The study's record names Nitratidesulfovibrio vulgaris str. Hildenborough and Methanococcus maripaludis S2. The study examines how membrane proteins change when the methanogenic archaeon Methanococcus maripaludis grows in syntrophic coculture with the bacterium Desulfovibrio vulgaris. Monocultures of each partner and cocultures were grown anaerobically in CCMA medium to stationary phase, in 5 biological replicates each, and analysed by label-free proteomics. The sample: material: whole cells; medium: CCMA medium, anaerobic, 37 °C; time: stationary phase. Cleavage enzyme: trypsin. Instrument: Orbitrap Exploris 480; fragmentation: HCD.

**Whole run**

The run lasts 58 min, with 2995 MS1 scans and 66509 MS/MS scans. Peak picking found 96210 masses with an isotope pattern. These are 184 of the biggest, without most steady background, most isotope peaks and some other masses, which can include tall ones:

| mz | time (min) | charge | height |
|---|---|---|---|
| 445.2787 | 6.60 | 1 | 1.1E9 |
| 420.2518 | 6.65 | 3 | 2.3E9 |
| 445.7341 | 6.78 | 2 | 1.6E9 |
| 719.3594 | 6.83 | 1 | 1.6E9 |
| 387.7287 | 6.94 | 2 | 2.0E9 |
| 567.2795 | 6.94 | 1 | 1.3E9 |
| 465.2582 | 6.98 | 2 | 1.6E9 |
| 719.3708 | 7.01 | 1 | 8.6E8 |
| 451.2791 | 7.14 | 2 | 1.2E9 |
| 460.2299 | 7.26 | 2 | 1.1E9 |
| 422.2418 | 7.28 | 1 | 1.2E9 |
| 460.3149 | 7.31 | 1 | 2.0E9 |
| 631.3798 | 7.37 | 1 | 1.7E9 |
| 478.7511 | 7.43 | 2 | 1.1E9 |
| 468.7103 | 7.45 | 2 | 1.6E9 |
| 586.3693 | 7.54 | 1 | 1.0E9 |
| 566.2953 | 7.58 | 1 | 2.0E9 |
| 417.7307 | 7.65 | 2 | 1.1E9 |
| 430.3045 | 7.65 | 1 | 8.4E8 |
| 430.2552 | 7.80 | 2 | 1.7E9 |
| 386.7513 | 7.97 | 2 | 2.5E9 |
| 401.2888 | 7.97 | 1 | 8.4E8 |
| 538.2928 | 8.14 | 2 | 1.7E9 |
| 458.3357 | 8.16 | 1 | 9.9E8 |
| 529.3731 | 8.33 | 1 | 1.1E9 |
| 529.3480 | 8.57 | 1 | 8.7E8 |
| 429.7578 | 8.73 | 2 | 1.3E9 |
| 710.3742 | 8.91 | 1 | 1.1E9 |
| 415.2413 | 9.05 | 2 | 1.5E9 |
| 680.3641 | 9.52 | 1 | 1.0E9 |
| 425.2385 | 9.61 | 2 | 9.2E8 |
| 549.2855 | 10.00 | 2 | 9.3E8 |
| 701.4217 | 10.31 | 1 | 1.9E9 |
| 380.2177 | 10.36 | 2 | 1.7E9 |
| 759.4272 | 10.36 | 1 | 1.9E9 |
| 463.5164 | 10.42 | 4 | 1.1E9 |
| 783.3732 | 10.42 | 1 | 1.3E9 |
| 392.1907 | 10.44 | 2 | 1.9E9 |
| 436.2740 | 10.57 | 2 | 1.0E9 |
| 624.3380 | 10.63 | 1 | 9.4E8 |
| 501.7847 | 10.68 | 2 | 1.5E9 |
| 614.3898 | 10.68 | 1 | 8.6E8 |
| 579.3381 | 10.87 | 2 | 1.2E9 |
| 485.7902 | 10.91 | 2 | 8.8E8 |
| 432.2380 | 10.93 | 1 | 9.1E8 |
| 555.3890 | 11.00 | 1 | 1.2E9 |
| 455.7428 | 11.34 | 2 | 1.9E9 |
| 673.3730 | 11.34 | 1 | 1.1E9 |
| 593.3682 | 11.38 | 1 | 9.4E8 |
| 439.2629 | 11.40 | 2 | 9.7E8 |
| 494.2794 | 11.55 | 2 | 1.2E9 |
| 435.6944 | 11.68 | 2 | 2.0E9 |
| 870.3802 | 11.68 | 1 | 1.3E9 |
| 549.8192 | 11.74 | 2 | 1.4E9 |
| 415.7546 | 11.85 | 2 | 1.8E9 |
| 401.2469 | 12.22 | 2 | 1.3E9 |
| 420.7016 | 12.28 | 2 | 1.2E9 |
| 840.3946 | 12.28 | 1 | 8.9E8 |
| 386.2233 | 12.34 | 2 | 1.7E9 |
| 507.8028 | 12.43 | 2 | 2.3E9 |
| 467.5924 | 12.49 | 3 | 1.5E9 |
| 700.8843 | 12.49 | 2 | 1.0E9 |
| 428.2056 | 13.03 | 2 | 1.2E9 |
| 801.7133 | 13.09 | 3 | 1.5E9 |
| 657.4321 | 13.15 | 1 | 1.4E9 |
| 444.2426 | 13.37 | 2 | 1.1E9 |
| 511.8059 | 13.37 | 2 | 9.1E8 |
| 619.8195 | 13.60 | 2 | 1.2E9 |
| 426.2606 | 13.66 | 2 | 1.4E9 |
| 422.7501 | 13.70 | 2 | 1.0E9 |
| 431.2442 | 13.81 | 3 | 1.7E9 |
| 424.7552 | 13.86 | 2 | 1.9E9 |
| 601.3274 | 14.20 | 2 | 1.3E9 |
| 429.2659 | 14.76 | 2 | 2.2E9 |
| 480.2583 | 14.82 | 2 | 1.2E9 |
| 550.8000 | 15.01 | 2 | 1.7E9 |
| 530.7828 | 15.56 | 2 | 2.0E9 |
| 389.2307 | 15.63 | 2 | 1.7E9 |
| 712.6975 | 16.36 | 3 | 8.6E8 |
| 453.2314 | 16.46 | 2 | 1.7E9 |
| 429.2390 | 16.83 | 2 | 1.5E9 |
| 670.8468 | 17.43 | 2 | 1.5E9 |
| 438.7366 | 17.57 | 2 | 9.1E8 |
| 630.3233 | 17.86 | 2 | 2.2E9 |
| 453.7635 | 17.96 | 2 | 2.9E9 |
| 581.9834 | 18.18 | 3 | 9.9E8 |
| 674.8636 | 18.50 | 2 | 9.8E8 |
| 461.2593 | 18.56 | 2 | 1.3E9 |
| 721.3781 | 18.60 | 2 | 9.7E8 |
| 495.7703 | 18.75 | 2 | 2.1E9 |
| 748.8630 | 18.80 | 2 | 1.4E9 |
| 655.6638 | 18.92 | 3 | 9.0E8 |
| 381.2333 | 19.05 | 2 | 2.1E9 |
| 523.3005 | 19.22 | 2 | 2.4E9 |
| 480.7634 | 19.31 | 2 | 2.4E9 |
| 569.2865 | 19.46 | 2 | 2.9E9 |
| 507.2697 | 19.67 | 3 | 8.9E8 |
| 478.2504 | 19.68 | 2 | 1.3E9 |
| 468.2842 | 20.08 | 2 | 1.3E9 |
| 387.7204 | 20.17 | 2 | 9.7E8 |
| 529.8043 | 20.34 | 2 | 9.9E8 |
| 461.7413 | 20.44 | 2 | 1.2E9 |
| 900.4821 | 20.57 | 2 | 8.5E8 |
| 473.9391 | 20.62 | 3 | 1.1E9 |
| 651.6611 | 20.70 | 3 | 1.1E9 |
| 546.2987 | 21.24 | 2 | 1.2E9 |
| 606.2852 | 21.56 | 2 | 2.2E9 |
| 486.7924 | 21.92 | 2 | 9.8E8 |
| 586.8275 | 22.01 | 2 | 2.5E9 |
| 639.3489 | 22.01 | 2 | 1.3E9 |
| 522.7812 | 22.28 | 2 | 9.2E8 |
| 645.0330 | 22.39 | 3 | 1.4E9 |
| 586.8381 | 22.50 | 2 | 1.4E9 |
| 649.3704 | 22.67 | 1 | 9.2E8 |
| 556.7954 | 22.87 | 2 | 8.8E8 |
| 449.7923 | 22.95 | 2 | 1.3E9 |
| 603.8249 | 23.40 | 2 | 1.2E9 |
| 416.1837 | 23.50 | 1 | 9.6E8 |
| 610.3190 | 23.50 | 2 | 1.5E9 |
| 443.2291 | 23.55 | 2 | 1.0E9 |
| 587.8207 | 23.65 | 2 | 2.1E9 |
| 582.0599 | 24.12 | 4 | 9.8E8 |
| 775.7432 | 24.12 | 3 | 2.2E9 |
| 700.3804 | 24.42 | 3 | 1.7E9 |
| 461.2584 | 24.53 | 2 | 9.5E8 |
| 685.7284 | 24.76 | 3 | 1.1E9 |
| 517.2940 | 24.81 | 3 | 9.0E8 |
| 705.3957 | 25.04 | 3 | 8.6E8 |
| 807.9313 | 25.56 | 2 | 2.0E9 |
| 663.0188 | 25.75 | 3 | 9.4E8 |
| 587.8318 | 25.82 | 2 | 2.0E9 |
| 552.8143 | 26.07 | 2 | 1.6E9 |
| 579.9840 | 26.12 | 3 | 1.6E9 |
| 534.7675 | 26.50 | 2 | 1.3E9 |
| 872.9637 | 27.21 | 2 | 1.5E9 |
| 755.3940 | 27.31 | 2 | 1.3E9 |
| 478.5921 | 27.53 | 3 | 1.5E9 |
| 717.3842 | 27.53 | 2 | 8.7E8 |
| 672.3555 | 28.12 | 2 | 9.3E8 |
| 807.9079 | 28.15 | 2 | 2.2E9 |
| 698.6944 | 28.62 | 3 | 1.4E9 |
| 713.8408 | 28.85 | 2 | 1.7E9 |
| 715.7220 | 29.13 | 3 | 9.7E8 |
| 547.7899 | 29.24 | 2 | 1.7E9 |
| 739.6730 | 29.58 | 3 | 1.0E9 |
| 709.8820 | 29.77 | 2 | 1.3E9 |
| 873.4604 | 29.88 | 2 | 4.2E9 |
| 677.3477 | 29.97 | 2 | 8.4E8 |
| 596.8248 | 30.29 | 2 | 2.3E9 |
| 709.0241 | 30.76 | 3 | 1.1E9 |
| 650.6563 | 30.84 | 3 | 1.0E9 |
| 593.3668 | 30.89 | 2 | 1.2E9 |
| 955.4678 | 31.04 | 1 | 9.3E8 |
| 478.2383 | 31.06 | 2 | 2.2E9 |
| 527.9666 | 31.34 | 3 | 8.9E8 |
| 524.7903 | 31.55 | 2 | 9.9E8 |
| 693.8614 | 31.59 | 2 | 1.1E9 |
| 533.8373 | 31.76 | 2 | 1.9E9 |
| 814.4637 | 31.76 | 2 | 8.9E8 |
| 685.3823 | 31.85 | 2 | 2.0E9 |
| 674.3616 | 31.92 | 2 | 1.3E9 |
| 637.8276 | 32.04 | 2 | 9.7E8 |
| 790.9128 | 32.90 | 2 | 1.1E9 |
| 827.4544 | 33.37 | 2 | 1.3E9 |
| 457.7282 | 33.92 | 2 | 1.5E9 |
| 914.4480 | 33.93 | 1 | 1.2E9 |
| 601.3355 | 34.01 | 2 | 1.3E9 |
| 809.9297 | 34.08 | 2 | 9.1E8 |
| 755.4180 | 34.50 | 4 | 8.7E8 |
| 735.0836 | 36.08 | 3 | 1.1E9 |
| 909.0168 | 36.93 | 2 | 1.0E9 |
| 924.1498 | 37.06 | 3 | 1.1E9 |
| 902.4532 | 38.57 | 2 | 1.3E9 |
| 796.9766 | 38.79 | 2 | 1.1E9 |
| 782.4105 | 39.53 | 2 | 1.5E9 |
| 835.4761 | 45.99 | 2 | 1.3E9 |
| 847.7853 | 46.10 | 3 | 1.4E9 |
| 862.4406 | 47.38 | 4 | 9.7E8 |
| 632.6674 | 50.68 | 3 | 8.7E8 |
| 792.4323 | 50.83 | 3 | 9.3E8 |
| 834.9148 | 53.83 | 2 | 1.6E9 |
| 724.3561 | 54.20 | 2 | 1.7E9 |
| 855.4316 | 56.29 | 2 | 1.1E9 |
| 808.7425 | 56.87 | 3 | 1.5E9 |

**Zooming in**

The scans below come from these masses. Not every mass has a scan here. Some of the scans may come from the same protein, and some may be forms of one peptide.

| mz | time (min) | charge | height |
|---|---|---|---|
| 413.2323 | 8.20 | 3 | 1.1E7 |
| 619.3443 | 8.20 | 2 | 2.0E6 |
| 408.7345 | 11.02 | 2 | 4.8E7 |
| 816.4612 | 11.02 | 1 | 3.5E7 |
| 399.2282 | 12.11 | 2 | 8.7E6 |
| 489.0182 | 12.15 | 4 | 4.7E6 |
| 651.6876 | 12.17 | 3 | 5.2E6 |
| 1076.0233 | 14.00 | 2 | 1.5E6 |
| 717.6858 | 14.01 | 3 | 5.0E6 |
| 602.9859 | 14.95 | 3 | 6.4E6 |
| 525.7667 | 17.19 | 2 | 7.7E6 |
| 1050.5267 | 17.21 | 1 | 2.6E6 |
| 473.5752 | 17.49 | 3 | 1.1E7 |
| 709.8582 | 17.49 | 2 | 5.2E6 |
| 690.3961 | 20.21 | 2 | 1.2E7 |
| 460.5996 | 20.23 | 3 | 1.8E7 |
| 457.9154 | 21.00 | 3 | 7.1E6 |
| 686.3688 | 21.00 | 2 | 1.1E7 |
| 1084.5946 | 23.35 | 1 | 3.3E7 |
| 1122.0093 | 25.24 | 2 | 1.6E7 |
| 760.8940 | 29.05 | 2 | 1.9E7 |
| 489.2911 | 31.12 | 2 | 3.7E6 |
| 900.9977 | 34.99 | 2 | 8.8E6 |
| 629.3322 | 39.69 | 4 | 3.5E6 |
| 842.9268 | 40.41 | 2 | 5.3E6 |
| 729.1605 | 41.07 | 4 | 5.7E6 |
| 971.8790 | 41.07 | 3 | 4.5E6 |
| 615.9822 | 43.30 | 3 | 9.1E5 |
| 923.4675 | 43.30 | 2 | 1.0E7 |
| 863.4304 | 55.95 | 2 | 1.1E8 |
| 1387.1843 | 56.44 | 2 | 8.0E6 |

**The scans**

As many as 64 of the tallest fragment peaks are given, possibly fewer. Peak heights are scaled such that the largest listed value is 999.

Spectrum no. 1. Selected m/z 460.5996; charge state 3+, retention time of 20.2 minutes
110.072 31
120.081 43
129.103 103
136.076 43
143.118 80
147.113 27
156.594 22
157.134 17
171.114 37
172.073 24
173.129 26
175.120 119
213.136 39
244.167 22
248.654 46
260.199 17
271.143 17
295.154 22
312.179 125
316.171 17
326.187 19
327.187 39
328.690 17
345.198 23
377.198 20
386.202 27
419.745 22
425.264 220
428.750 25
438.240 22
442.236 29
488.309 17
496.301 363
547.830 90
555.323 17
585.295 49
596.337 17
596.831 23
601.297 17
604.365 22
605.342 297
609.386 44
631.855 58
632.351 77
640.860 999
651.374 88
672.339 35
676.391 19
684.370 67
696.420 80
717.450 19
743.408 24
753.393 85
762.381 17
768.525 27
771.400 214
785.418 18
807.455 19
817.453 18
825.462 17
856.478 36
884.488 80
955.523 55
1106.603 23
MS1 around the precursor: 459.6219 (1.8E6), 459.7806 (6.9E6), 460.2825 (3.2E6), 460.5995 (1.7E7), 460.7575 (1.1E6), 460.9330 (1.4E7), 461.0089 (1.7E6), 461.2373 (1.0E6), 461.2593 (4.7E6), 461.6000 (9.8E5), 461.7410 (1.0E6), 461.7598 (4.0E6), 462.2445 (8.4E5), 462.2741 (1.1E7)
Annotation:
175.120	y1 +R
312.179	y2 +H
156.594	y2^2
425.264	y3 +L
213.136	y3^2
496.301	y4 +A
248.654	y4^2
609.386	y5 +L
696.420	y6 +S
825.462	y7 +E
547.830	y9^2 +RL
605.342	y10^2 +D
640.860	y11^2 +A
171.114	b2 +VA
555.323	b5 +DRL
684.370	b6 +E
771.400	b7 +S
386.202	b7^2
884.488	b8 +L
955.523	b9 +A
295.154	y2-NH3
807.455	y7-H2O
596.337	y10-H2O^2
596.831	y10-NH3^2
631.855	y11-H2O^2
632.351	y11-NH3^2
753.393	b7-H2O
377.198	b7-H2O^2
143.118	a2
743.408	a7
110.072	H immonium
Interpretation: VADRLESLALHR - secure, 99%
From: DNA repair protein RecN (recN, Q728Y9, Nitratidesulfovibrio vulgaris)

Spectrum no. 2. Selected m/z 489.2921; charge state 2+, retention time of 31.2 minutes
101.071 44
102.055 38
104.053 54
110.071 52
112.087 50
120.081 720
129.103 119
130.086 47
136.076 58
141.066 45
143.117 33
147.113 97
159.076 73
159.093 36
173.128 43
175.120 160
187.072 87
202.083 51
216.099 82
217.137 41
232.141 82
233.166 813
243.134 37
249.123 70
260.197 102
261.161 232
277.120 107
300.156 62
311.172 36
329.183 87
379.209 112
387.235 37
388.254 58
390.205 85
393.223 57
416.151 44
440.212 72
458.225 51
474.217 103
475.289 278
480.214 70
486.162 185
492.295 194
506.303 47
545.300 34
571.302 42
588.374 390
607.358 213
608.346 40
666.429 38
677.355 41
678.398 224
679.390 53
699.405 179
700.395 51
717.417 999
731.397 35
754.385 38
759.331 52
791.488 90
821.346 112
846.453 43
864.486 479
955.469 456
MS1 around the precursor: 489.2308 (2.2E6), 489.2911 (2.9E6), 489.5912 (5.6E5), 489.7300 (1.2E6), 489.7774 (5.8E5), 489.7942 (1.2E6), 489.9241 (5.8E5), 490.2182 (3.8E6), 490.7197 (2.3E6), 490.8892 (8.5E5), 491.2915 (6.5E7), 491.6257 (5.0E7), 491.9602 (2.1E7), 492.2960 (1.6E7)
Annotation:
147.113	y1 +K
260.197	y2 +L
388.254	y3 +Q
475.289	y4 +S
588.374	y5 +L
717.417	y6 +E
864.486	y7 +F
261.161	b2 +LF
390.205	b3 +E
129.103	y1-H2O
130.086	y1-NH3
699.405	y6-H2O
700.395	y6-NH3
233.166	a2
216.099	int. SQ
243.134	int. EL
249.123	int. FE-CO
277.120	int. FE
311.172	int. LSQ-H2O
329.183	int. LSQ
458.225	int. ELSQ
101.071	Q immonium
102.055	E immonium
120.081	F immonium
Interpretation: LFELSQLK - secure, 99%
From: DNA repair protein RecN (recN, Q728Y9, Nitratidesulfovibrio vulgaris)

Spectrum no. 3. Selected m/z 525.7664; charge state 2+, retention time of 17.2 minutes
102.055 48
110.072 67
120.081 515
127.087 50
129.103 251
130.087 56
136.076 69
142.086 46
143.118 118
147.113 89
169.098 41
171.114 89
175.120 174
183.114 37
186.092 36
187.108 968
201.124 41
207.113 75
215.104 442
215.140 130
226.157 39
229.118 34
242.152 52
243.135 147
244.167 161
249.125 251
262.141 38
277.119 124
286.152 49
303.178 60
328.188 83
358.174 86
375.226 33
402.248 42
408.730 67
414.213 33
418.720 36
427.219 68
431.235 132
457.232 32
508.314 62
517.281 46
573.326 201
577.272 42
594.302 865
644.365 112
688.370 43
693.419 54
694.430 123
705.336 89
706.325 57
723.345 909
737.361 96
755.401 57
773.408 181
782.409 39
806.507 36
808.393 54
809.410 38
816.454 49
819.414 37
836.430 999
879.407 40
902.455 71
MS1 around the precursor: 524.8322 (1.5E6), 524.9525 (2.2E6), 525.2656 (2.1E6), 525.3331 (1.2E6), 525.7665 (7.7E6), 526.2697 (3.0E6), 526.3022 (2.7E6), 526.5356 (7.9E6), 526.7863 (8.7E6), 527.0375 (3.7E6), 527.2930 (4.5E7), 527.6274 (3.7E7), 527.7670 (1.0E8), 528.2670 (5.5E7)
Annotation:
175.120	y1 +R
303.178	y2 +Q
431.235	y3 +Q
594.302	y4 +Y
723.345	y5 +E
836.430	y6 +L
418.720	y6^2
215.104	b2 +DV
328.188	b3 +L
457.232	b4 +E
286.152	y2-NH3
414.213	y3-NH3
577.272	y4-NH3
705.336	y5-H2O
706.325	y5-NH3
187.108	a2
215.140	int. LE-CO
243.135	int. LE
102.055	E immonium
136.076	Y immonium
Interpretation: DVLEYQQR - secure, 99%
From: DNA repair protein RecN (recN, Q728Y9, Nitratidesulfovibrio vulgaris)

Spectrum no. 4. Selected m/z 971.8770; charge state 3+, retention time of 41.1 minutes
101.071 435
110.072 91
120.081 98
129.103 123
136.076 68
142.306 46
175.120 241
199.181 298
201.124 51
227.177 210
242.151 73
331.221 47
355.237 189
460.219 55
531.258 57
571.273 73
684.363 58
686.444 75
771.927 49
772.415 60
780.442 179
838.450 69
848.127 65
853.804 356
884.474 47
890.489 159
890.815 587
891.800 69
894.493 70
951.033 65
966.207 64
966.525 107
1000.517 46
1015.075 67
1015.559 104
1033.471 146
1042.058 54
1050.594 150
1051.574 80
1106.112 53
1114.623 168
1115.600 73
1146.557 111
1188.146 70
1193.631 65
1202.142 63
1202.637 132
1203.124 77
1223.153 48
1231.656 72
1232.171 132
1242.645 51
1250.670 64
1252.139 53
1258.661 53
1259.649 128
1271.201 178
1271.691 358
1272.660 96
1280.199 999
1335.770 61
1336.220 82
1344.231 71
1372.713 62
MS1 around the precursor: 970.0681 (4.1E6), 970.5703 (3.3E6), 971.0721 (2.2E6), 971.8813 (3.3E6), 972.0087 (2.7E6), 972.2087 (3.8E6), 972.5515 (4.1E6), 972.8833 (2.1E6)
Annotation:
175.120	y1 +R
331.221	y2 +R
686.444	y5 +LLE
780.442	y12^2
894.493	y14^2 +LD
951.033	y15^2 +L
1015.075	y16^2 +Q
1050.594	y17^2 +A
1114.623	y18^2 +Q
1188.146	y19^2 +F
1231.656	y20^2 +S
1280.199	y21^2 +P
853.804	y21^3
1344.231	y22^2 +Q
227.177	b2 +LL
355.237	b3 +Q
771.927	y12-NH3^2
1042.058	y17-NH3^2
1106.112	y18-NH3^2
1223.153	y20-NH3^2
1271.201	y21-H2O^2
1271.691	y21-NH3^2
199.181	a2
966.207	parent-NH3^3
242.151	int. LQ
460.219	int. QPSF
531.258	int. PSFQA
101.071	Q immonium
120.081	F immonium
136.076	Y immonium
Interpretation: LLQPSFQAQLLDTYLQRPDLLERR - secure, 99%
From: DNA repair protein RecN (recN, Q728Y9, Nitratidesulfovibrio vulgaris)

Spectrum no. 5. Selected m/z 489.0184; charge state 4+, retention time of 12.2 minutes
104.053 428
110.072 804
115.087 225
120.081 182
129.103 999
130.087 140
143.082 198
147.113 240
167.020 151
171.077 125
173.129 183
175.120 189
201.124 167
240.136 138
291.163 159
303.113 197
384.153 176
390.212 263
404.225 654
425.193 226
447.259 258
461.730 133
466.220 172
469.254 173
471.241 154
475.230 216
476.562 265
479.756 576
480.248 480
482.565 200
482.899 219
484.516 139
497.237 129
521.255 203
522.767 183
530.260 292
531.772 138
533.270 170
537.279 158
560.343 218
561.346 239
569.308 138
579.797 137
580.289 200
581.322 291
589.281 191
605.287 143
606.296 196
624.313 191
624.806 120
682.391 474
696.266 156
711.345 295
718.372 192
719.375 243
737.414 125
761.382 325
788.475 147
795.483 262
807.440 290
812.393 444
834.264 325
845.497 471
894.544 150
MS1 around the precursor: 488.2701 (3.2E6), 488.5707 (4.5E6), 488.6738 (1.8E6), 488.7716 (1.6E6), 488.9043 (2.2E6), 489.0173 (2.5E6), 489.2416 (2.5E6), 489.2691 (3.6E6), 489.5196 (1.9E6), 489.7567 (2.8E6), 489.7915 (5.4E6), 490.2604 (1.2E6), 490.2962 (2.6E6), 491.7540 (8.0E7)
Annotation:
147.113	y1 +K
469.254	y4 +GQH
461.730	y8^2
530.260	y9^2 +H
579.797	y10^2 +V
569.308	b5
682.391	b6 +L
795.483	b7 +I
894.544	b8 +V
129.103	y1-H2O
130.087	y1-NH3
589.281	y5-NH3
521.255	y9-H2O^2
201.124	a2
484.516	parent-H2O^4
110.072	H immonium
Interpretation: DLRPSLIVHTSQHGQHK - probable, 90%
From: DNA repair protein RecN (recN, Q728Y9, Nitratidesulfovibrio vulgaris)
Further peaks fit a co-eluting peptide: QSADLHTSSFSQR (3+, m/z 488.57): y1 175.120, y3 390.212, y4 537.279, y5 624.313, y6 711.345, y7 812.393

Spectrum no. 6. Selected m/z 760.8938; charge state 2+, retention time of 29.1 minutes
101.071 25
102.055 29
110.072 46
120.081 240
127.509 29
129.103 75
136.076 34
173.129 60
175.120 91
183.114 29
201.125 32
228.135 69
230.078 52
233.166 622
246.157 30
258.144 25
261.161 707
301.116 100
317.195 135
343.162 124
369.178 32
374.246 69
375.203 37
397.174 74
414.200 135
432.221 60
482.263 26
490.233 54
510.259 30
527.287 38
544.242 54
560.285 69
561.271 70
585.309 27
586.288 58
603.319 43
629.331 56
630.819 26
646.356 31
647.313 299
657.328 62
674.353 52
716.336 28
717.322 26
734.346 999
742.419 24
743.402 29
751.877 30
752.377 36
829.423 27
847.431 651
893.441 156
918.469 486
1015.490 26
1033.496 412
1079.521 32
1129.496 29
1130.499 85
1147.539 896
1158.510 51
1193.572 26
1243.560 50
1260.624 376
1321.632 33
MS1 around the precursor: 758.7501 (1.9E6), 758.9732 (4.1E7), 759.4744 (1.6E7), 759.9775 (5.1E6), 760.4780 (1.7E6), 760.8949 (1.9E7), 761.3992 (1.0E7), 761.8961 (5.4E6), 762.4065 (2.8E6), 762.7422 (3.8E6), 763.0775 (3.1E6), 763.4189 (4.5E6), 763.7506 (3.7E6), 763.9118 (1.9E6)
Annotation:
175.120	y1 +R
246.157	y2 +A
317.195	y3 +A
432.221	y4 +D
560.285	y5 +Q
647.313	y6 +S
734.346	y7 +S
847.431	y8 +L
918.469	y9 +A
1033.496	y10 +D
1147.539	y11 +N
1260.624	y12 +I
630.819	y12^2
261.161	b2 +LF
374.246	b3 +I
603.319	b5 +ND
674.353	b6 +A
716.336	y7-H2O
717.322	y7-NH3
829.423	y8-H2O
1015.490	y10-H2O
585.309	b5-H2O
586.288	b5-NH3
657.328	b6-NH3
233.166	a2
646.356	a6
752.377	parent-NH3^2
228.135	int. IN
230.078	int. ND
301.116	int. NDA
343.162	int. IND
375.203	int. FIN
414.200	int. INDA
490.233	int. FIND
101.071	Q immonium
120.081	F immonium
Interpretation: LFINDALSSQDAAR - secure, 99%
From: DNA repair protein RecN (recN, Q728Y9, Nitratidesulfovibrio vulgaris)
Further peaks fit a co-eluting peptide: TVGANWPSFTADQK (2+, m/z 761.37): b2 201.125, b3 258.144, y8 893.441, y9 1079.521, y10 1193.572, y12 1321.632

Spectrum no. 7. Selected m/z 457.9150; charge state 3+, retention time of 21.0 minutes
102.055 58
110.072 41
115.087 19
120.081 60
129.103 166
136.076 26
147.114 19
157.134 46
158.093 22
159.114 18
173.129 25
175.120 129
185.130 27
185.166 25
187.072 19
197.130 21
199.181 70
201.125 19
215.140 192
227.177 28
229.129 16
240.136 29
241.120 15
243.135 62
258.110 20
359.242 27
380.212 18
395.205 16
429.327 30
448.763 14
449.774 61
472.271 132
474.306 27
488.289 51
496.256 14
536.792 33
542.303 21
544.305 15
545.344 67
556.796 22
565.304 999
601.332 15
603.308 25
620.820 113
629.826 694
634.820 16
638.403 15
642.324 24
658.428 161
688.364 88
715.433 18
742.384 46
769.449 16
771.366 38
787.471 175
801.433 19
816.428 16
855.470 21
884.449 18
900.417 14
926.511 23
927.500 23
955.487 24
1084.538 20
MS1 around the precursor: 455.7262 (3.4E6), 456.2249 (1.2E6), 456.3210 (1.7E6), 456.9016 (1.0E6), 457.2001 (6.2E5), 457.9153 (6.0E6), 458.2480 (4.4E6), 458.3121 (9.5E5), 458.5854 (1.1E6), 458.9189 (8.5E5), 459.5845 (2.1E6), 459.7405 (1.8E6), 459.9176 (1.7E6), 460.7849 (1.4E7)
Annotation:
175.120	y1 +R
359.242	y3 +LA
488.289	y4 +E
603.308	y5 +D
380.212	y6^2 +R
472.271	y8^2 +AI
536.792	y9^2 +E
565.304	y10^2 +G
629.826	y11^2 +E
243.135	b2 +LE
884.449	b8
158.093	y1-NH3
229.129	y2-NH3
742.384	y6-NH3
855.470	y7-NH3
926.511	y8-NH3
556.796	y10-NH3^2
620.820	y11-H2O^2
215.140	a2
157.134	int. AI-CO
185.130	int. AI
187.072	int. EG
258.110	int. GEA
102.055	E immonium
Interpretation: LEGEAIRDELAR - secure, 99%
From: DNA repair protein RecN (recN, Q728Y9, Nitratidesulfovibrio vulgaris)

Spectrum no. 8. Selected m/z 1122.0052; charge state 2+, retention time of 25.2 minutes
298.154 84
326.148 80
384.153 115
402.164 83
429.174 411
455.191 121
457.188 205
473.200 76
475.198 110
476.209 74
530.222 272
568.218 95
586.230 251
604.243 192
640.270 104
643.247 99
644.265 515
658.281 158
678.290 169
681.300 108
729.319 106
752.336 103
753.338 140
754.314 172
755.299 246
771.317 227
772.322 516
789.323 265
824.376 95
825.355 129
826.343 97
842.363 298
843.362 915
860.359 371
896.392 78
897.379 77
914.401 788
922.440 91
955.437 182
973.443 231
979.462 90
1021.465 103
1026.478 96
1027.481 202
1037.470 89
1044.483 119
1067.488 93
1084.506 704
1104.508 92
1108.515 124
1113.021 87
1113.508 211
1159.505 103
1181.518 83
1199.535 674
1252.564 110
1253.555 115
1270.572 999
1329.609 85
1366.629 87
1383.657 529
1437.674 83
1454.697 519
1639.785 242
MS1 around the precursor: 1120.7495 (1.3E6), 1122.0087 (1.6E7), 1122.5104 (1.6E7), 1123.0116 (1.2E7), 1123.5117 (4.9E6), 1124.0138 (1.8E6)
Annotation:
429.174	y4
530.222	y5 +T
644.265	y6 +N
772.322	y7 +Q
843.362	y8 +A
914.401	y9 +A
1027.481	y10 +L
1084.506	y11 +G
1199.535	y12 +D
1270.572	y13 +A
1383.657	y14 +L
1454.697	y15 +A
1639.785	y17 +GQ
475.198	b6
604.243	b7 +E
789.323	b9 +GQ
860.359	b10 +A
973.443	b11 +L
1044.483	b12 +A
1159.505	b13 +D
1329.609	b15 +GL
754.314	y7-H2O
755.299	y7-NH3
825.355	y8-H2O
826.343	y8-NH3
896.392	y9-H2O
897.379	y9-NH3
1067.488	y11-NH3
1181.518	y12-H2O
1252.564	y13-H2O
1253.555	y13-NH3
1366.629	y14-NH3
1437.674	y15-NH3
457.188	b6-H2O
586.230	b7-H2O
643.247	b8-H2O
771.317	b9-H2O
955.437	b11-H2O
1026.478	b12-H2O
Interpretation: MAGGGTEGQALADGLAAQNTHEGS - secure, 99%
From: DNA repair protein RecN (recN, Q728Y9, Nitratidesulfovibrio vulgaris)

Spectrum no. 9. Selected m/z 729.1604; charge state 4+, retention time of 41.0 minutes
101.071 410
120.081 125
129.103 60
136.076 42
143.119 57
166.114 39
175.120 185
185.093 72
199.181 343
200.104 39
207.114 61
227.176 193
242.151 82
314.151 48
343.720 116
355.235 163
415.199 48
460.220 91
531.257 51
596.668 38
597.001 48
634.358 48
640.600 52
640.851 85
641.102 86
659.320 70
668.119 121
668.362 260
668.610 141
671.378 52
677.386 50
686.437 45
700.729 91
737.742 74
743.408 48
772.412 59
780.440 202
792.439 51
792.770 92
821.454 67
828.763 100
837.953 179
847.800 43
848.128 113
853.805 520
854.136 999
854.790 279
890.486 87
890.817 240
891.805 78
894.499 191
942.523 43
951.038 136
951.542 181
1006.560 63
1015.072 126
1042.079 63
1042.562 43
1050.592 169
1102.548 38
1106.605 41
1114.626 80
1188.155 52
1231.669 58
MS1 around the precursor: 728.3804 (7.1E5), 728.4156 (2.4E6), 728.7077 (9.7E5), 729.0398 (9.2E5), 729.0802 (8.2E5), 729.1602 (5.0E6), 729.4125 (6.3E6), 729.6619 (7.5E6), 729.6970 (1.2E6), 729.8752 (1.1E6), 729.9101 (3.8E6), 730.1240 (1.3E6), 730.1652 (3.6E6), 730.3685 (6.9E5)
Same neutral mass as scan 4, at another charge and at about the same time. The peaks in common include scan 4's y14^2, y15^2, y16^2, y17^2, y18^2, y19^2, y20^2 and y21^3.
Annotation:
175.120	y1 +R
166.114	y2^2 +R
686.437	y5 +LLE
343.720	y5^2
780.440	y12^2
837.953	y13^2 +D
894.499	y14^2 +L
596.668	y14^3
951.038	y15^2 +L
634.358	y15^3
1015.072	y16^2 +Q
1050.592	y17^2 +A
700.729	y17^3
1114.626	y18^2 +Q
743.408	y18^3
1188.155	y19^2 +F
792.439	y19^3
1231.669	y20^2 +S
821.454	y20^3
853.805	y21^3 +P
640.600	y21^4
227.176	b2 +LL
355.235	b3 +Q
942.523	y15-NH3^2
1006.560	y16-NH3^2
1042.079	y17-NH3^2
199.181	a2
185.093	int. PS
200.104	int. QA
242.151	int. LQ
460.220	int. QPSF
531.257	int. PSFQA
659.320	int. PSFQAQ
101.071	Q immonium
120.081	F immonium
136.076	Y immonium
597.001	y14^3 iso1
640.851	y21^4 iso1
641.102	y21^4 iso2
792.770	y19^3 iso1
854.136	y21^3 iso1
951.542	y15^2 iso1
Interpretation: LLQPSFQAQLLDTYLQRPDLLERR - secure, 99%
From: DNA repair protein RecN (recN, Q728Y9, Nitratidesulfovibrio vulgaris)

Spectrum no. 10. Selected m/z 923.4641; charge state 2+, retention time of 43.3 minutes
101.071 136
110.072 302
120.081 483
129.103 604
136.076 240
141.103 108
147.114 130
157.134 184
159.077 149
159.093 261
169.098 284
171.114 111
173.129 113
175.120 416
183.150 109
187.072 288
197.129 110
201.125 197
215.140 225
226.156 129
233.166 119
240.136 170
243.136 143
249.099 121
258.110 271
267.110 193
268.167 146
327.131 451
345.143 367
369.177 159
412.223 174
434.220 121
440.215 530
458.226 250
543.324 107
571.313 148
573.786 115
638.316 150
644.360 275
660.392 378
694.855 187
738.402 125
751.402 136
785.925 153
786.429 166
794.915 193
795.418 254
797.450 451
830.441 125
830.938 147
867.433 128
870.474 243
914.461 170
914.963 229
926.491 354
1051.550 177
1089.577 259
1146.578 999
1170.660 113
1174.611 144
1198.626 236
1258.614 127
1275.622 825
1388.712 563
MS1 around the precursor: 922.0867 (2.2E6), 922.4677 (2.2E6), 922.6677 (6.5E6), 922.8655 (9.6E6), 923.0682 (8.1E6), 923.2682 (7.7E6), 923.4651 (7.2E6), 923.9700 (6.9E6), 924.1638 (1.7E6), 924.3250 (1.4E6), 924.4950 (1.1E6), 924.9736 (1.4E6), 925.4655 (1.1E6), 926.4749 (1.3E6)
Annotation:
175.120	y1 +R
660.392	y6
797.450	y7 +H
926.491	y8 +E
1146.578	y10 +GY
573.786	y10^2
1275.622	y11 +E
638.316	y11^2
1388.712	y12 +L
694.855	y12^2
751.402	y13^2 +L
794.915	y14^2 +S
830.441	y15^2 +A
187.072	b2 +DA
258.110	b3 +A
345.143	b4 +S
458.226	b5 +L
571.313	b6 +L
327.131	b4-H2O
440.215	b5-H2O
159.077	a2
914.461	parent-H2O^2
914.963	parent-NH3^2
173.129	int. SL-CO
201.125	int. SL
215.140	int. LE-CO
243.136	int. LE
249.099	int. EH-H2O
267.110	int. EH
110.072	H immonium
136.076	Y immonium
795.418	y14^2 iso1
830.938	y15^2 iso1
Interpretation: DAASLLEGYEHGMALLR - secure, 99%
From: DNA repair protein RecN (recN, Q728Y9, Nitratidesulfovibrio vulgaris)

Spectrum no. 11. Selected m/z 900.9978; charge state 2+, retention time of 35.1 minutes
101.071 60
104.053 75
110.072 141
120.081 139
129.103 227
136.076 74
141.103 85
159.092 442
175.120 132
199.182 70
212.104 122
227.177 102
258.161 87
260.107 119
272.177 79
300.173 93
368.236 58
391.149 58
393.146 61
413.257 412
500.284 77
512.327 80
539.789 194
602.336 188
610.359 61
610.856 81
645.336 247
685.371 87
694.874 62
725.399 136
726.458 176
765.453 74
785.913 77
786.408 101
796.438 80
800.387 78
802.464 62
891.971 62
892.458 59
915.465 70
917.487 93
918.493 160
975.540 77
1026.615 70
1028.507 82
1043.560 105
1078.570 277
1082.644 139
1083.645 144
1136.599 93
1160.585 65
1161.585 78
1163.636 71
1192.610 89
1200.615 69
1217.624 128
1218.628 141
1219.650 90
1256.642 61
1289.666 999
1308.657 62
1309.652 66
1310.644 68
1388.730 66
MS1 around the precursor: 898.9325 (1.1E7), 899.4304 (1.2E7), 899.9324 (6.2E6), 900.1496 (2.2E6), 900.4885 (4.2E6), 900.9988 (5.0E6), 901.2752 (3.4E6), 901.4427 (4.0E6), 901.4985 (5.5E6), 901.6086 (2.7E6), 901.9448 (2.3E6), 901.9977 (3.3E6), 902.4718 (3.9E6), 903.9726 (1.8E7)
Annotation:
175.120	y1 +R
500.284	y4 +PLD
725.399	y6 +PQ
796.438	y7 +A
1078.570	y10 +PGQ
539.789	y10^2
1192.610	y11 +N
1289.666	y12 +P
645.336	y12^2
1388.730	y13 +V
694.874	y13^2
227.177	b2 +LL
413.257	b3 +W
512.327	b4 +V
802.464	b7-H2O
199.182	a2
212.104	int. PN
272.177	int. LW-CO
300.173	int. LW
101.071	Q immonium
159.092	W immonium
Interpretation: LLWVPNPGQAPQPLDR - secure, 99%
From: DNA repair protein RecN (recN, Q728Y9, Nitratidesulfovibrio vulgaris)

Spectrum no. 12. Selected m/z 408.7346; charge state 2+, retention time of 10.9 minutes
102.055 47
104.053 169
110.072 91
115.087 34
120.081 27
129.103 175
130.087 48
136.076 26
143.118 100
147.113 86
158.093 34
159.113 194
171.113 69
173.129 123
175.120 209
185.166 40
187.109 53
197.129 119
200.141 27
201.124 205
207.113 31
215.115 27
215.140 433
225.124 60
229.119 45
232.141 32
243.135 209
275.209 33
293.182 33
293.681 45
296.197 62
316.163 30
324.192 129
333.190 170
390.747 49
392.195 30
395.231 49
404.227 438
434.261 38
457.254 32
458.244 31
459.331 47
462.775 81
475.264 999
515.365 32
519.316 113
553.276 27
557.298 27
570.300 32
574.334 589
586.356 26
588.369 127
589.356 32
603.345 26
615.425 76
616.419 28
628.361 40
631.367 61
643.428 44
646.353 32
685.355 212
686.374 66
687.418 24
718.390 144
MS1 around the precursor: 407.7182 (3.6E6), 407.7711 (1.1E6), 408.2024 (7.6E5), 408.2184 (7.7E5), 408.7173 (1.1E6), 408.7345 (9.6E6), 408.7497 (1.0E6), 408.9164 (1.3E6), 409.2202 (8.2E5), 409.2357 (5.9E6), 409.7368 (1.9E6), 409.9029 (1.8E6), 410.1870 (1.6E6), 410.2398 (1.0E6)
Annotation:
175.120	y1 +R
232.141	y2 +G
333.190	y3 +T
404.227	y4 +A
475.264	y5 +A
574.334	y6 +V
687.418	y7 +L
243.135	b2 +EL
158.093	y1-NH3
215.115	y2-NH3
316.163	y3-NH3
457.254	y5-H2O
225.124	b2-H2O
324.192	b3-H2O
395.231	b4-H2O
102.055	a1
215.140	a2
143.118	int. VA-CO
171.113	int. VA
Interpretation: ELVAATGR - secure, 99%
From: DNA repair protein RecN (recN, Q728Y9, Nitratidesulfovibrio vulgaris)

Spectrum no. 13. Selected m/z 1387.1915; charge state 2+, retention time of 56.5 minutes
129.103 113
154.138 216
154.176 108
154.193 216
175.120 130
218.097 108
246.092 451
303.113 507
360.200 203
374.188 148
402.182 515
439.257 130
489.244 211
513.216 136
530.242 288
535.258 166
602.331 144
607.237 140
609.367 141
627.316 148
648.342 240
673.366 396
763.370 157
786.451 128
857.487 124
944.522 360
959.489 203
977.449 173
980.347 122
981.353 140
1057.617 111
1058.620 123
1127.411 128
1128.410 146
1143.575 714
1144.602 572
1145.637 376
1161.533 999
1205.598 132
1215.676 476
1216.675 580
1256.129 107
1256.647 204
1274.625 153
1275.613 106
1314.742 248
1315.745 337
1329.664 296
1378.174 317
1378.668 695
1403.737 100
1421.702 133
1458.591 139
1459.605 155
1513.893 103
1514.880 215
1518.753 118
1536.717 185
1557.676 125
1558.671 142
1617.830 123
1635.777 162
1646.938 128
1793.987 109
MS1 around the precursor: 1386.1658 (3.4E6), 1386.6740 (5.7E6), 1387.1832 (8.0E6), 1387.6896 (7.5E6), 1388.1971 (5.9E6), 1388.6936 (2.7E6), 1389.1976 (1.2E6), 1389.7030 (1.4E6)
Annotation: no ion series assigned
Interpretation: none found

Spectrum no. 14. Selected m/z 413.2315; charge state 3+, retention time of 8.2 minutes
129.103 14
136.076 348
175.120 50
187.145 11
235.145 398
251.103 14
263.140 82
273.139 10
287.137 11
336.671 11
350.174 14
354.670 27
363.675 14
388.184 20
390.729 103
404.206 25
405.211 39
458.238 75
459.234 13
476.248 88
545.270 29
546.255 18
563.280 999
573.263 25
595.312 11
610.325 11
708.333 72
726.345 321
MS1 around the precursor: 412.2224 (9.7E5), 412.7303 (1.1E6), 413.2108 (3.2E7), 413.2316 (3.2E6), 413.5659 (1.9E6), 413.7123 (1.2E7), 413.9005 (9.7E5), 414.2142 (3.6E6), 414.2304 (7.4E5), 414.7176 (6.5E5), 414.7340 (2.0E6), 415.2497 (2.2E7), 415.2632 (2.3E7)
Annotation:
175.120	y1 +R
458.238	y4 +PGE
573.263	y5 +D
287.137	y5^2
390.729	b7^2
Interpretation: RRPAIADPGER - probable, 90%
From: DNA repair protein RecN (recN, Q728Y9, Nitratidesulfovibrio vulgaris)

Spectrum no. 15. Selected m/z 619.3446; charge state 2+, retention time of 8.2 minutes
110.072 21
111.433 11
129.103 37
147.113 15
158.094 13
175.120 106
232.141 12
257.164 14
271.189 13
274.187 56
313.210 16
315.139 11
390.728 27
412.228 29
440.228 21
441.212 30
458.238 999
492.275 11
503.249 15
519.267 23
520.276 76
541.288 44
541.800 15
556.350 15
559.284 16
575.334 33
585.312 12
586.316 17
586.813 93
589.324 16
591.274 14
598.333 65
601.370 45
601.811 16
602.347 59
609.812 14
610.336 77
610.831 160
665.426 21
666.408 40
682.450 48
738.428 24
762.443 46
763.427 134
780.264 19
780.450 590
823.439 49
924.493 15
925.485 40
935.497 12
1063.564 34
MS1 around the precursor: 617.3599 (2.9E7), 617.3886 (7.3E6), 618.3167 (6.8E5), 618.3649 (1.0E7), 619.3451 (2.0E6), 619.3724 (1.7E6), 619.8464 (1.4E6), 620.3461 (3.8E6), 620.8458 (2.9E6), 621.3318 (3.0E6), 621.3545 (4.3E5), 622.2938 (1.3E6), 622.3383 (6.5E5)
Same neutral mass as scan 14, in a different charge state and at about the same time. Shared peaks include scan 14's b7^2, y1 and y4.
Annotation:
175.120	y1 +R
458.238	y4 +PGE
925.485	y9
541.288	y10^2 +R
313.210	b2 +RR
665.426	b6
780.450	b7 +D
390.728	b7^2
1063.564	b10 +PGE
158.094	y1-NH3
440.228	y4-H2O
441.212	y4-NH3
762.443	b7-H2O
763.427	b7-NH3
610.336	parent-H2O^2
610.831	parent-NH3^2
Interpretation: RRPAIADPGER - probable, 95%
From: DNA repair protein RecN (recN, Q728Y9, Nitratidesulfovibrio vulgaris)

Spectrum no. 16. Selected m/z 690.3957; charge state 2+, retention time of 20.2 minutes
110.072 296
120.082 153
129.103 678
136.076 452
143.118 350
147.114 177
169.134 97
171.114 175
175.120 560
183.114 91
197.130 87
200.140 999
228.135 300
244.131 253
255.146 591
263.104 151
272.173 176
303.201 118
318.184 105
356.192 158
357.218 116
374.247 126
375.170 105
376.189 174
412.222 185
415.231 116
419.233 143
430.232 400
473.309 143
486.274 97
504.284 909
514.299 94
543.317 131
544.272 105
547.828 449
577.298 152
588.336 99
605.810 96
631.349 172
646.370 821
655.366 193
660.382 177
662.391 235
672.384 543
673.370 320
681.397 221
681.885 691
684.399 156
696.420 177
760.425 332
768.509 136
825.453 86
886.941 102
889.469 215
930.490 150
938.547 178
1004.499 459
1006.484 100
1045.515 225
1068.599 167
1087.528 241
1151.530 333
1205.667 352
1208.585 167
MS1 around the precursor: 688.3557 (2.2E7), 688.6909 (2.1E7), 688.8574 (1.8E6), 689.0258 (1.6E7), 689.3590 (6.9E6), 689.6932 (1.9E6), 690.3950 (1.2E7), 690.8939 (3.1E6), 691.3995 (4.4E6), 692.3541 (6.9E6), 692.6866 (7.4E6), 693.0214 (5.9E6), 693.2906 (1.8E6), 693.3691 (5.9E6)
The same neutral mass as scan 1, at another charge and at about the same time. Recurring here: scan 1's b2, y1, y6 and y9^2.
Annotation:
175.120	y1 +R
696.420	y6
938.547	y8 +LE
547.828	y9^2 +R
171.114	b2 +VA
1205.667	b11
143.118	a2
681.885	parent-NH3^2
110.072	H immonium
Interpretation: VADRLESLALHR - secure, 99%
From: DNA repair protein RecN (recN, Q728Y9, Nitratidesulfovibrio vulgaris)
Further peaks fit a co-eluting peptide: NIM(+15.99)DEATDVAGVK (2+, m/z 689.83): y1 147.114, b2 228.135, y3 303.201, b3 375.170, y5 473.309, y6 588.336, y8 760.425, y9 889.469, y10 1004.499, y11 1151.530

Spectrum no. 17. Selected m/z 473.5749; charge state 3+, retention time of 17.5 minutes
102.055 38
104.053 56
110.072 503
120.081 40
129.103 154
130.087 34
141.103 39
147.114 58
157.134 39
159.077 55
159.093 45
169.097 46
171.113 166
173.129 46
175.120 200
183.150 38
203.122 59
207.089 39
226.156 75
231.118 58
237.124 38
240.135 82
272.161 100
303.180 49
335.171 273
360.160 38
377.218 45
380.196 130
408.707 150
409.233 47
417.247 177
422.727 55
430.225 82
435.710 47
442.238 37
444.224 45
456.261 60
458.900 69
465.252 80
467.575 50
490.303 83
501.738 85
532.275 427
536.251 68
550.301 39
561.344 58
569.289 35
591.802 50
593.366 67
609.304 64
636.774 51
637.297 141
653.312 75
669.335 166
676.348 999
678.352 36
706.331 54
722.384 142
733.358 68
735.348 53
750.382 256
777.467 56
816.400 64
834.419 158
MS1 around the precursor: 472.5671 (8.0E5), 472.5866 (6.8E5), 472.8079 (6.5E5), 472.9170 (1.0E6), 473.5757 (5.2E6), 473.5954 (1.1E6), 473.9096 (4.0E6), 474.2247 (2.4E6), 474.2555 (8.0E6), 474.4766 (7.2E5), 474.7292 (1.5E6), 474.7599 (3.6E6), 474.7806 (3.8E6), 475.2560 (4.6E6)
Annotation:
175.120	y1 +R
417.247	y3 +LE
532.275	y4 +D
669.335	y5 +H
335.171	y5^2
442.238	y7^2 +TL
536.251	b4
637.297	b5 +T
750.382	b6 +L
444.224	b7^2 +H
501.738	b8^2 +D
569.289	y9-NH3^2
733.358	b6-NH3
435.710	b7-NH3^2
237.124	a2
609.304	a5
722.384	a6
467.575	parent-H2O^3
102.055	E immonium
110.072	H immonium
Interpretation: TYRDTLHDLER - secure, 99%
From: DNA repair protein RecN (recN, Q728Y9, Nitratidesulfovibrio vulgaris)

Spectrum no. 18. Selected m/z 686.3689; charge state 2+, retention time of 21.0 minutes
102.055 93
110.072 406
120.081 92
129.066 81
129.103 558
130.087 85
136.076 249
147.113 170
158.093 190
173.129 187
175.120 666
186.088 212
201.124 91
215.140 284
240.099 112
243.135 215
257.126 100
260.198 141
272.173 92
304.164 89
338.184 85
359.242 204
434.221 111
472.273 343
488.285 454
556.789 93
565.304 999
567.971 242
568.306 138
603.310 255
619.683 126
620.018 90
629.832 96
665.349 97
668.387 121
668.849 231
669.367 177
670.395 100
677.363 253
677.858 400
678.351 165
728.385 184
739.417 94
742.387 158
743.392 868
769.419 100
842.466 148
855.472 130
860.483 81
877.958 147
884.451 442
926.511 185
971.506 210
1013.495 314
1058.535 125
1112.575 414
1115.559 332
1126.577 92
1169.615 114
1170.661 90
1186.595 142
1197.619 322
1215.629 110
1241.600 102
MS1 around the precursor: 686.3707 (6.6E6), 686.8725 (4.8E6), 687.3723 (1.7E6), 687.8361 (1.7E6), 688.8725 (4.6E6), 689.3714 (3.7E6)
The same neutral mass as scan 7, at another charge and at about the same time. Recurring here: scan 7's b2, b8, y1, y3, y4, y5, y8^2 and y10^2.
Annotation:
175.120	y1 +R
359.242	y3 +LA
488.285	y4 +E
603.310	y5 +D
472.273	y8^2 +AIR
565.304	y10^2 +GE
243.135	b2 +LE
769.419	b7
884.451	b8 +D
1013.495	b9 +E
1126.577	b10 +L
1197.619	b11 +A
158.093	y1-NH3
742.387	y6-NH3
855.472	y7-NH3
926.511	y8-NH3
1112.575	y10-NH3
556.789	y10-NH3^2
434.221	b8-NH3^2
215.140	a2
1169.615	a11
677.363	parent-H2O^2
677.858	parent-NH3^2
102.055	E immonium
Interpretation: LEGEAIRDELAR - secure, 99%
From: DNA repair protein RecN (recN, Q728Y9, Nitratidesulfovibrio vulgaris)

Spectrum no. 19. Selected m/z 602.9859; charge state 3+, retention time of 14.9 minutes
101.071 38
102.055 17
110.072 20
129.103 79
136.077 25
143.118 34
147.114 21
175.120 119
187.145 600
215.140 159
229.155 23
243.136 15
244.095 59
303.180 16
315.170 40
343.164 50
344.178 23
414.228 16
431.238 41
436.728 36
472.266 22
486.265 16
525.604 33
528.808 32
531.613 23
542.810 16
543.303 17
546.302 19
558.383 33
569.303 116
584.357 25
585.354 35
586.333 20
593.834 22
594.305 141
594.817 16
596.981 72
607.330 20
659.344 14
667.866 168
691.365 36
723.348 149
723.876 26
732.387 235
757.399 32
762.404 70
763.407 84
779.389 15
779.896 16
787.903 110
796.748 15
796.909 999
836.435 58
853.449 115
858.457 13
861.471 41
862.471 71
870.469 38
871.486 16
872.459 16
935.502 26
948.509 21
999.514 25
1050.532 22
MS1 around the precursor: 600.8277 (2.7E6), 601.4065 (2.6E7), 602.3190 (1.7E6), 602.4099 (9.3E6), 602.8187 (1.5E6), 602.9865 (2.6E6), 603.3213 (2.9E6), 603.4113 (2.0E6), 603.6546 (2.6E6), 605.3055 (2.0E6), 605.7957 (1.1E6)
Against scan 3, this peptide measures about 756.42 Da heavier. Recurring here: that scan's y1, y2, y3, y4, y5 and y6.
Annotation:
175.120	y1 +R
303.180	y2 +Q
431.238	y3 +Q
594.305	y4 +Y
723.348	y5 +E
836.435	y6 +L
935.502	y7 +V
1050.532	y8 +D
667.866	y10^2 +KR
732.387	y11^2 +E
796.909	y12^2 +E
531.613	y12^3
853.449	y13^2 +L
569.303	y13^3
215.140	b2 +TL
872.459	b7
436.728	b7^2
486.265	b8^2 +V
542.810	b9^2 +L
607.330	b10^2 +E
594.817	y9-H2O^2
659.344	y10-NH3^2
723.876	y11-NH3^2
787.903	y12-H2O^2
187.145	a2
596.981	parent-H2O^3
243.136	int. LE
101.071	Q immonium
102.055	E immonium
136.077	Y immonium
Interpretation: TLEEKRDVLEYQQR - secure, 99%
From: DNA repair protein RecN (recN, Q728Y9, Nitratidesulfovibrio vulgaris)

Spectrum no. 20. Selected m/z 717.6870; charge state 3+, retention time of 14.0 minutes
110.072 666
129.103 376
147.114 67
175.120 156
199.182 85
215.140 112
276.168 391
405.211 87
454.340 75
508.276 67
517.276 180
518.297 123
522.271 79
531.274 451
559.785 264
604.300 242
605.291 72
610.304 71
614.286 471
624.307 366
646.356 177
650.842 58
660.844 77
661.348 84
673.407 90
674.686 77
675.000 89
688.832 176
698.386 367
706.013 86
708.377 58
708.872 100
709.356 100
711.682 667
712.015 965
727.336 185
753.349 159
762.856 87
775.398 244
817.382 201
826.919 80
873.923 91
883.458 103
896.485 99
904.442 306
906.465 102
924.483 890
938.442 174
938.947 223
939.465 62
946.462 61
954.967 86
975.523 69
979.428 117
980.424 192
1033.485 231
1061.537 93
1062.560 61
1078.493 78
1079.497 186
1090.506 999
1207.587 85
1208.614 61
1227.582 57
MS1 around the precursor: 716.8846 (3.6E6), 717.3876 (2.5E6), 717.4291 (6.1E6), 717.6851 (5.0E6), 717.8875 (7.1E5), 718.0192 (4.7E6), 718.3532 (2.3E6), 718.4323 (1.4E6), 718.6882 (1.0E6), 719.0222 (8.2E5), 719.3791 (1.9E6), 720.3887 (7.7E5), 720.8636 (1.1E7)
Annotation:
175.120	y1 +R
276.168	y2 +T
405.211	y3 +E
518.297	y4 +L
646.356	y5 +Q
775.398	y6 +E
904.442	y7 +E
1033.485	y8 +E
1090.506	y9 +G
614.286	y10^2 +H
727.336	y12^2 +PE
762.856	y13^2 +A
954.967	y16^2 +ERV
698.386	b6
924.483	b8 +PE
1061.537	b9 +H
531.274	b9^2
559.785	b10^2 +G
624.307	b11^2 +E
688.832	b12^2 +E
753.349	b13^2 +E
817.382	b14^2 +Q
873.923	b15^2 +L
938.442	b16^2 +E
906.465	b8-H2O
522.271	b9-H2O^2
215.140	a2
896.485	a8
711.682	parent-H2O^3
712.015	parent-NH3^3
110.072	H immonium
938.947	b16^2 iso1
Interpretation: EIERVAPEHGEEEQLETR - secure, 99%
From: DNA repair protein RecN (recN, Q728Y9, Nitratidesulfovibrio vulgaris)

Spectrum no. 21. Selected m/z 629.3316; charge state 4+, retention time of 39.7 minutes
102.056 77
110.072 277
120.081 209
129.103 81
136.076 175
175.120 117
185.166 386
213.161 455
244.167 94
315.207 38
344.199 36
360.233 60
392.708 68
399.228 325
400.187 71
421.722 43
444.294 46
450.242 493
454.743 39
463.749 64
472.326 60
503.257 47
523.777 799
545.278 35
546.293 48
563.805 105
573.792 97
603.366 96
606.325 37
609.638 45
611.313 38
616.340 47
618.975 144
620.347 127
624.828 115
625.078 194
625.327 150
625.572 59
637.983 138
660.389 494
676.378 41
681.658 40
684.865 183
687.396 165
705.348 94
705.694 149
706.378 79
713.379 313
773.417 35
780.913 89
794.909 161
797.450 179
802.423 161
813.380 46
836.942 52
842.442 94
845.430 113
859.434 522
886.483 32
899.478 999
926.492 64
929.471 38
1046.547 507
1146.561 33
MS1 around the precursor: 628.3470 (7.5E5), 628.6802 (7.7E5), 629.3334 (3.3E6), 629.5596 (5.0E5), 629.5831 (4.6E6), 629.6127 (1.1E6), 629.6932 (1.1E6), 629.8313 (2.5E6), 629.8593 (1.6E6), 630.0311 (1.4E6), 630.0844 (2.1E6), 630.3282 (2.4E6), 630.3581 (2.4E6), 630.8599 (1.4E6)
Compared with scan 10, this peptide measures about 668.38 Da heavier. Recurring here: that scan's y1, y6, y7, y10 and y10^2. Moved by the same mass: that scan's b3 to 926.492 (b8 here).
Annotation:
175.120	y1 +R
472.326	y4 +ALL
603.366	y5 +M
660.389	y6 +G
797.450	y7 +H
399.228	y7^2
545.278	y9^2 +YE
1146.561	y10 +G
573.792	y10^2
392.708	b6^2
926.492	b8 +AA
463.749	b8^2
563.805	b10^2 +SL
620.347	b11^2 +L
684.865	b12^2 +E
713.379	b13^2 +G
794.909	b14^2 +Y
859.434	b15^2 +E
618.975	b16^3 +H
637.983	b17^3 +G
681.658	b18^3 +M
705.348	b19^3 +A
454.743	b8-H2O^2
624.828	parent-H2O^4
625.078	parent-NH3^4
102.056	E immonium
110.072	H immonium
136.076	Y immonium
625.327	parent-NH3^4 iso1
625.572	parent-NH3^4 iso2
Interpretation: RNELRDAASLLEGYEHGMALLR - secure, 99%
From: DNA repair protein RecN (recN, Q728Y9, Nitratidesulfovibrio vulgaris)
Further peaks fit a co-eluting peptide: KFETLLLLSPELAADAR (3+, m/z 629.70): y5 503.257, y6 616.340, y8 842.442, y9 929.471

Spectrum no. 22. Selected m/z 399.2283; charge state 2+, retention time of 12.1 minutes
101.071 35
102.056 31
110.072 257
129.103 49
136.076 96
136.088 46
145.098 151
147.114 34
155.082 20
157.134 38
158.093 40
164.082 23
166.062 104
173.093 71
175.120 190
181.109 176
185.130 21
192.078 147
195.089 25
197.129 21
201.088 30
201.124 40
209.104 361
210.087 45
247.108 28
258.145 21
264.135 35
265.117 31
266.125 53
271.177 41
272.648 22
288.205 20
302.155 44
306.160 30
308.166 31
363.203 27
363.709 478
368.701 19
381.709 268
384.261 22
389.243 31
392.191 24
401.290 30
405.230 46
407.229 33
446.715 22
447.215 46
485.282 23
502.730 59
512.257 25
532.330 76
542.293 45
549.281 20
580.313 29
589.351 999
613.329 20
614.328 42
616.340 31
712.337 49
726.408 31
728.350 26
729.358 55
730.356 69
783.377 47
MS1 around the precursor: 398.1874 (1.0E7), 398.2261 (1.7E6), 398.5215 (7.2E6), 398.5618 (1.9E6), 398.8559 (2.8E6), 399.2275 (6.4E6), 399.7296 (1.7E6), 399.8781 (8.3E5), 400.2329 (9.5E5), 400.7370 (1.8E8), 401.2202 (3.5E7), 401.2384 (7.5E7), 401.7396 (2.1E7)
Annotation: no ion series assigned
Interpretation: no reliable match

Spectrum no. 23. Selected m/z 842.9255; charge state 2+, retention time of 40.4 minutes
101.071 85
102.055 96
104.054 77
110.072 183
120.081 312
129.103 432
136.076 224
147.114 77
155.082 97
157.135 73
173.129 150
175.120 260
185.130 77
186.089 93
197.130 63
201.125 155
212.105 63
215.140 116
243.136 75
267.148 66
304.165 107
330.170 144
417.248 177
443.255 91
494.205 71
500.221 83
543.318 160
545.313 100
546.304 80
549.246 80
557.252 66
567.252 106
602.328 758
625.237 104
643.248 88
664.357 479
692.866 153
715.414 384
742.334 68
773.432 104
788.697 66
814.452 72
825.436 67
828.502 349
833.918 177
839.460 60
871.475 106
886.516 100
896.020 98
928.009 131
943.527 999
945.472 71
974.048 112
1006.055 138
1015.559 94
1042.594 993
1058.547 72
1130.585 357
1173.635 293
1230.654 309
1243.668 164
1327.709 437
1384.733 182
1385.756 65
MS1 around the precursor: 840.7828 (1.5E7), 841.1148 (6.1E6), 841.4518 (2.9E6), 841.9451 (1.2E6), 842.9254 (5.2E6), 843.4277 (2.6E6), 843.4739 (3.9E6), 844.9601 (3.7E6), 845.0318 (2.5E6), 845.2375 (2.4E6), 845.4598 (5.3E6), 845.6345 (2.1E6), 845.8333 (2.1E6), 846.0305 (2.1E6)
Annotation:
175.120	y1 +R
304.165	y2 +E
417.248	y3 +L
545.313	y4 +Q
602.328	y5 +G
715.414	y6 +L
828.502	y7 +L
943.527	y8 +D
1042.594	y9 +V
1173.635	y10 +M
1230.654	y11 +G
1327.709	y12 +P
664.357	y12^2
1384.733	y13 +G
692.866	y13^2
186.089	b3 +GGA
643.248	b8
494.205	b7-H2O
625.237	b8-H2O
833.918	parent-H2O^2
155.082	int. GP
212.105	int. GPG
215.140	int. LE-CO
243.136	int. LE
500.221	int. PGMVD
101.071	Q immonium
102.055	E immonium
104.054	M immonium
Interpretation: GGADGPGMVDLLGQLER - secure, 99%
From: DNA repair protein RecN (recN, Q728Y9, Nitratidesulfovibrio vulgaris)

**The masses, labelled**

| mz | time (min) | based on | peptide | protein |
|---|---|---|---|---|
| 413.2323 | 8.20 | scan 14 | RRPAIADPGER | recN |
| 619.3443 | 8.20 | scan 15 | RRPAIADPGER | recN |
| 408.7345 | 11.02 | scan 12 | ELVAATGR | recN |
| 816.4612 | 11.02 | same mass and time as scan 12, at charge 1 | ELVAATGR | recN |
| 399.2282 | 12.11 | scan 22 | not assigned | - |
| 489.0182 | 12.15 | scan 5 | DLRPSLIVHTSQHGQHK | recN |
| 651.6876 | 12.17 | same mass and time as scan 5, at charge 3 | DLRPSLIVHTSQHGQHK | recN |
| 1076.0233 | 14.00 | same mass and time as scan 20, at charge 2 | EIERVAPEHGEEEQLETR | recN |
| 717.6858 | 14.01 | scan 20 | EIERVAPEHGEEEQLETR | recN |
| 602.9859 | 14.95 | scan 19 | TLEEKRDVLEYQQR | recN |
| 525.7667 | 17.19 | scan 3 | DVLEYQQR | recN |
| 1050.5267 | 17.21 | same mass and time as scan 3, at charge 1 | DVLEYQQR | recN |
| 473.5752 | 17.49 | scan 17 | TYRDTLHDLER | recN |
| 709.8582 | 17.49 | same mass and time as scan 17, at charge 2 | TYRDTLHDLER | recN |
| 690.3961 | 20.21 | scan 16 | VADRLESLALHR | recN |
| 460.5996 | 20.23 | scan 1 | VADRLESLALHR | recN |
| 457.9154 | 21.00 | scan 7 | LEGEAIRDELAR | recN |
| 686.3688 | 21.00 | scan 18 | LEGEAIRDELAR | recN |
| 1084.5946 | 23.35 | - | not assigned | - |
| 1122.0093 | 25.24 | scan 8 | MAGGGTEGQALADGLAAQNTHEGS | recN |
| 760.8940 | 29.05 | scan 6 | LFINDALSSQDAAR | recN |
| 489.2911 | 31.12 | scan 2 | LFELSQLK | recN |
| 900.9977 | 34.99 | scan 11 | LLWVPNPGQAPQPLDR | recN |
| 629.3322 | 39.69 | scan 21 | RNELRDAASLLEGYEHGMALLR | recN |
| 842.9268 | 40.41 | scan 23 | GGADGPGMVDLLGQLER | recN |
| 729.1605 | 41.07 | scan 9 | LLQPSFQAQLLDTYLQRPDLLERR | recN |
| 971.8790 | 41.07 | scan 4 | LLQPSFQAQLLDTYLQRPDLLERR | recN |
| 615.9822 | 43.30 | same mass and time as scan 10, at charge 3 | DAASLLEGYEHGMALLR | recN |
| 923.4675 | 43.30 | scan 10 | DAASLLEGYEHGMALLR | recN |
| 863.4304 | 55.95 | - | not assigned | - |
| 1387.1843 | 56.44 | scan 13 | not assigned | - |

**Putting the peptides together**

- Scans 1, 2, 3, 4, 5, 6, 7, 8, 9, 10, 11, 12, 14, 15, 16, 17, 18, 19, 20, 21 and 23: 17 peptides of DNA repair protein RecN (recN, Q728Y9, Nitratidesulfovibrio vulgaris). These scans cover residues 80-87, 90-144, 167-237, 258-268, 272-282, 289-296, 398-413, 456-467 and 504-539 of its 539 residues.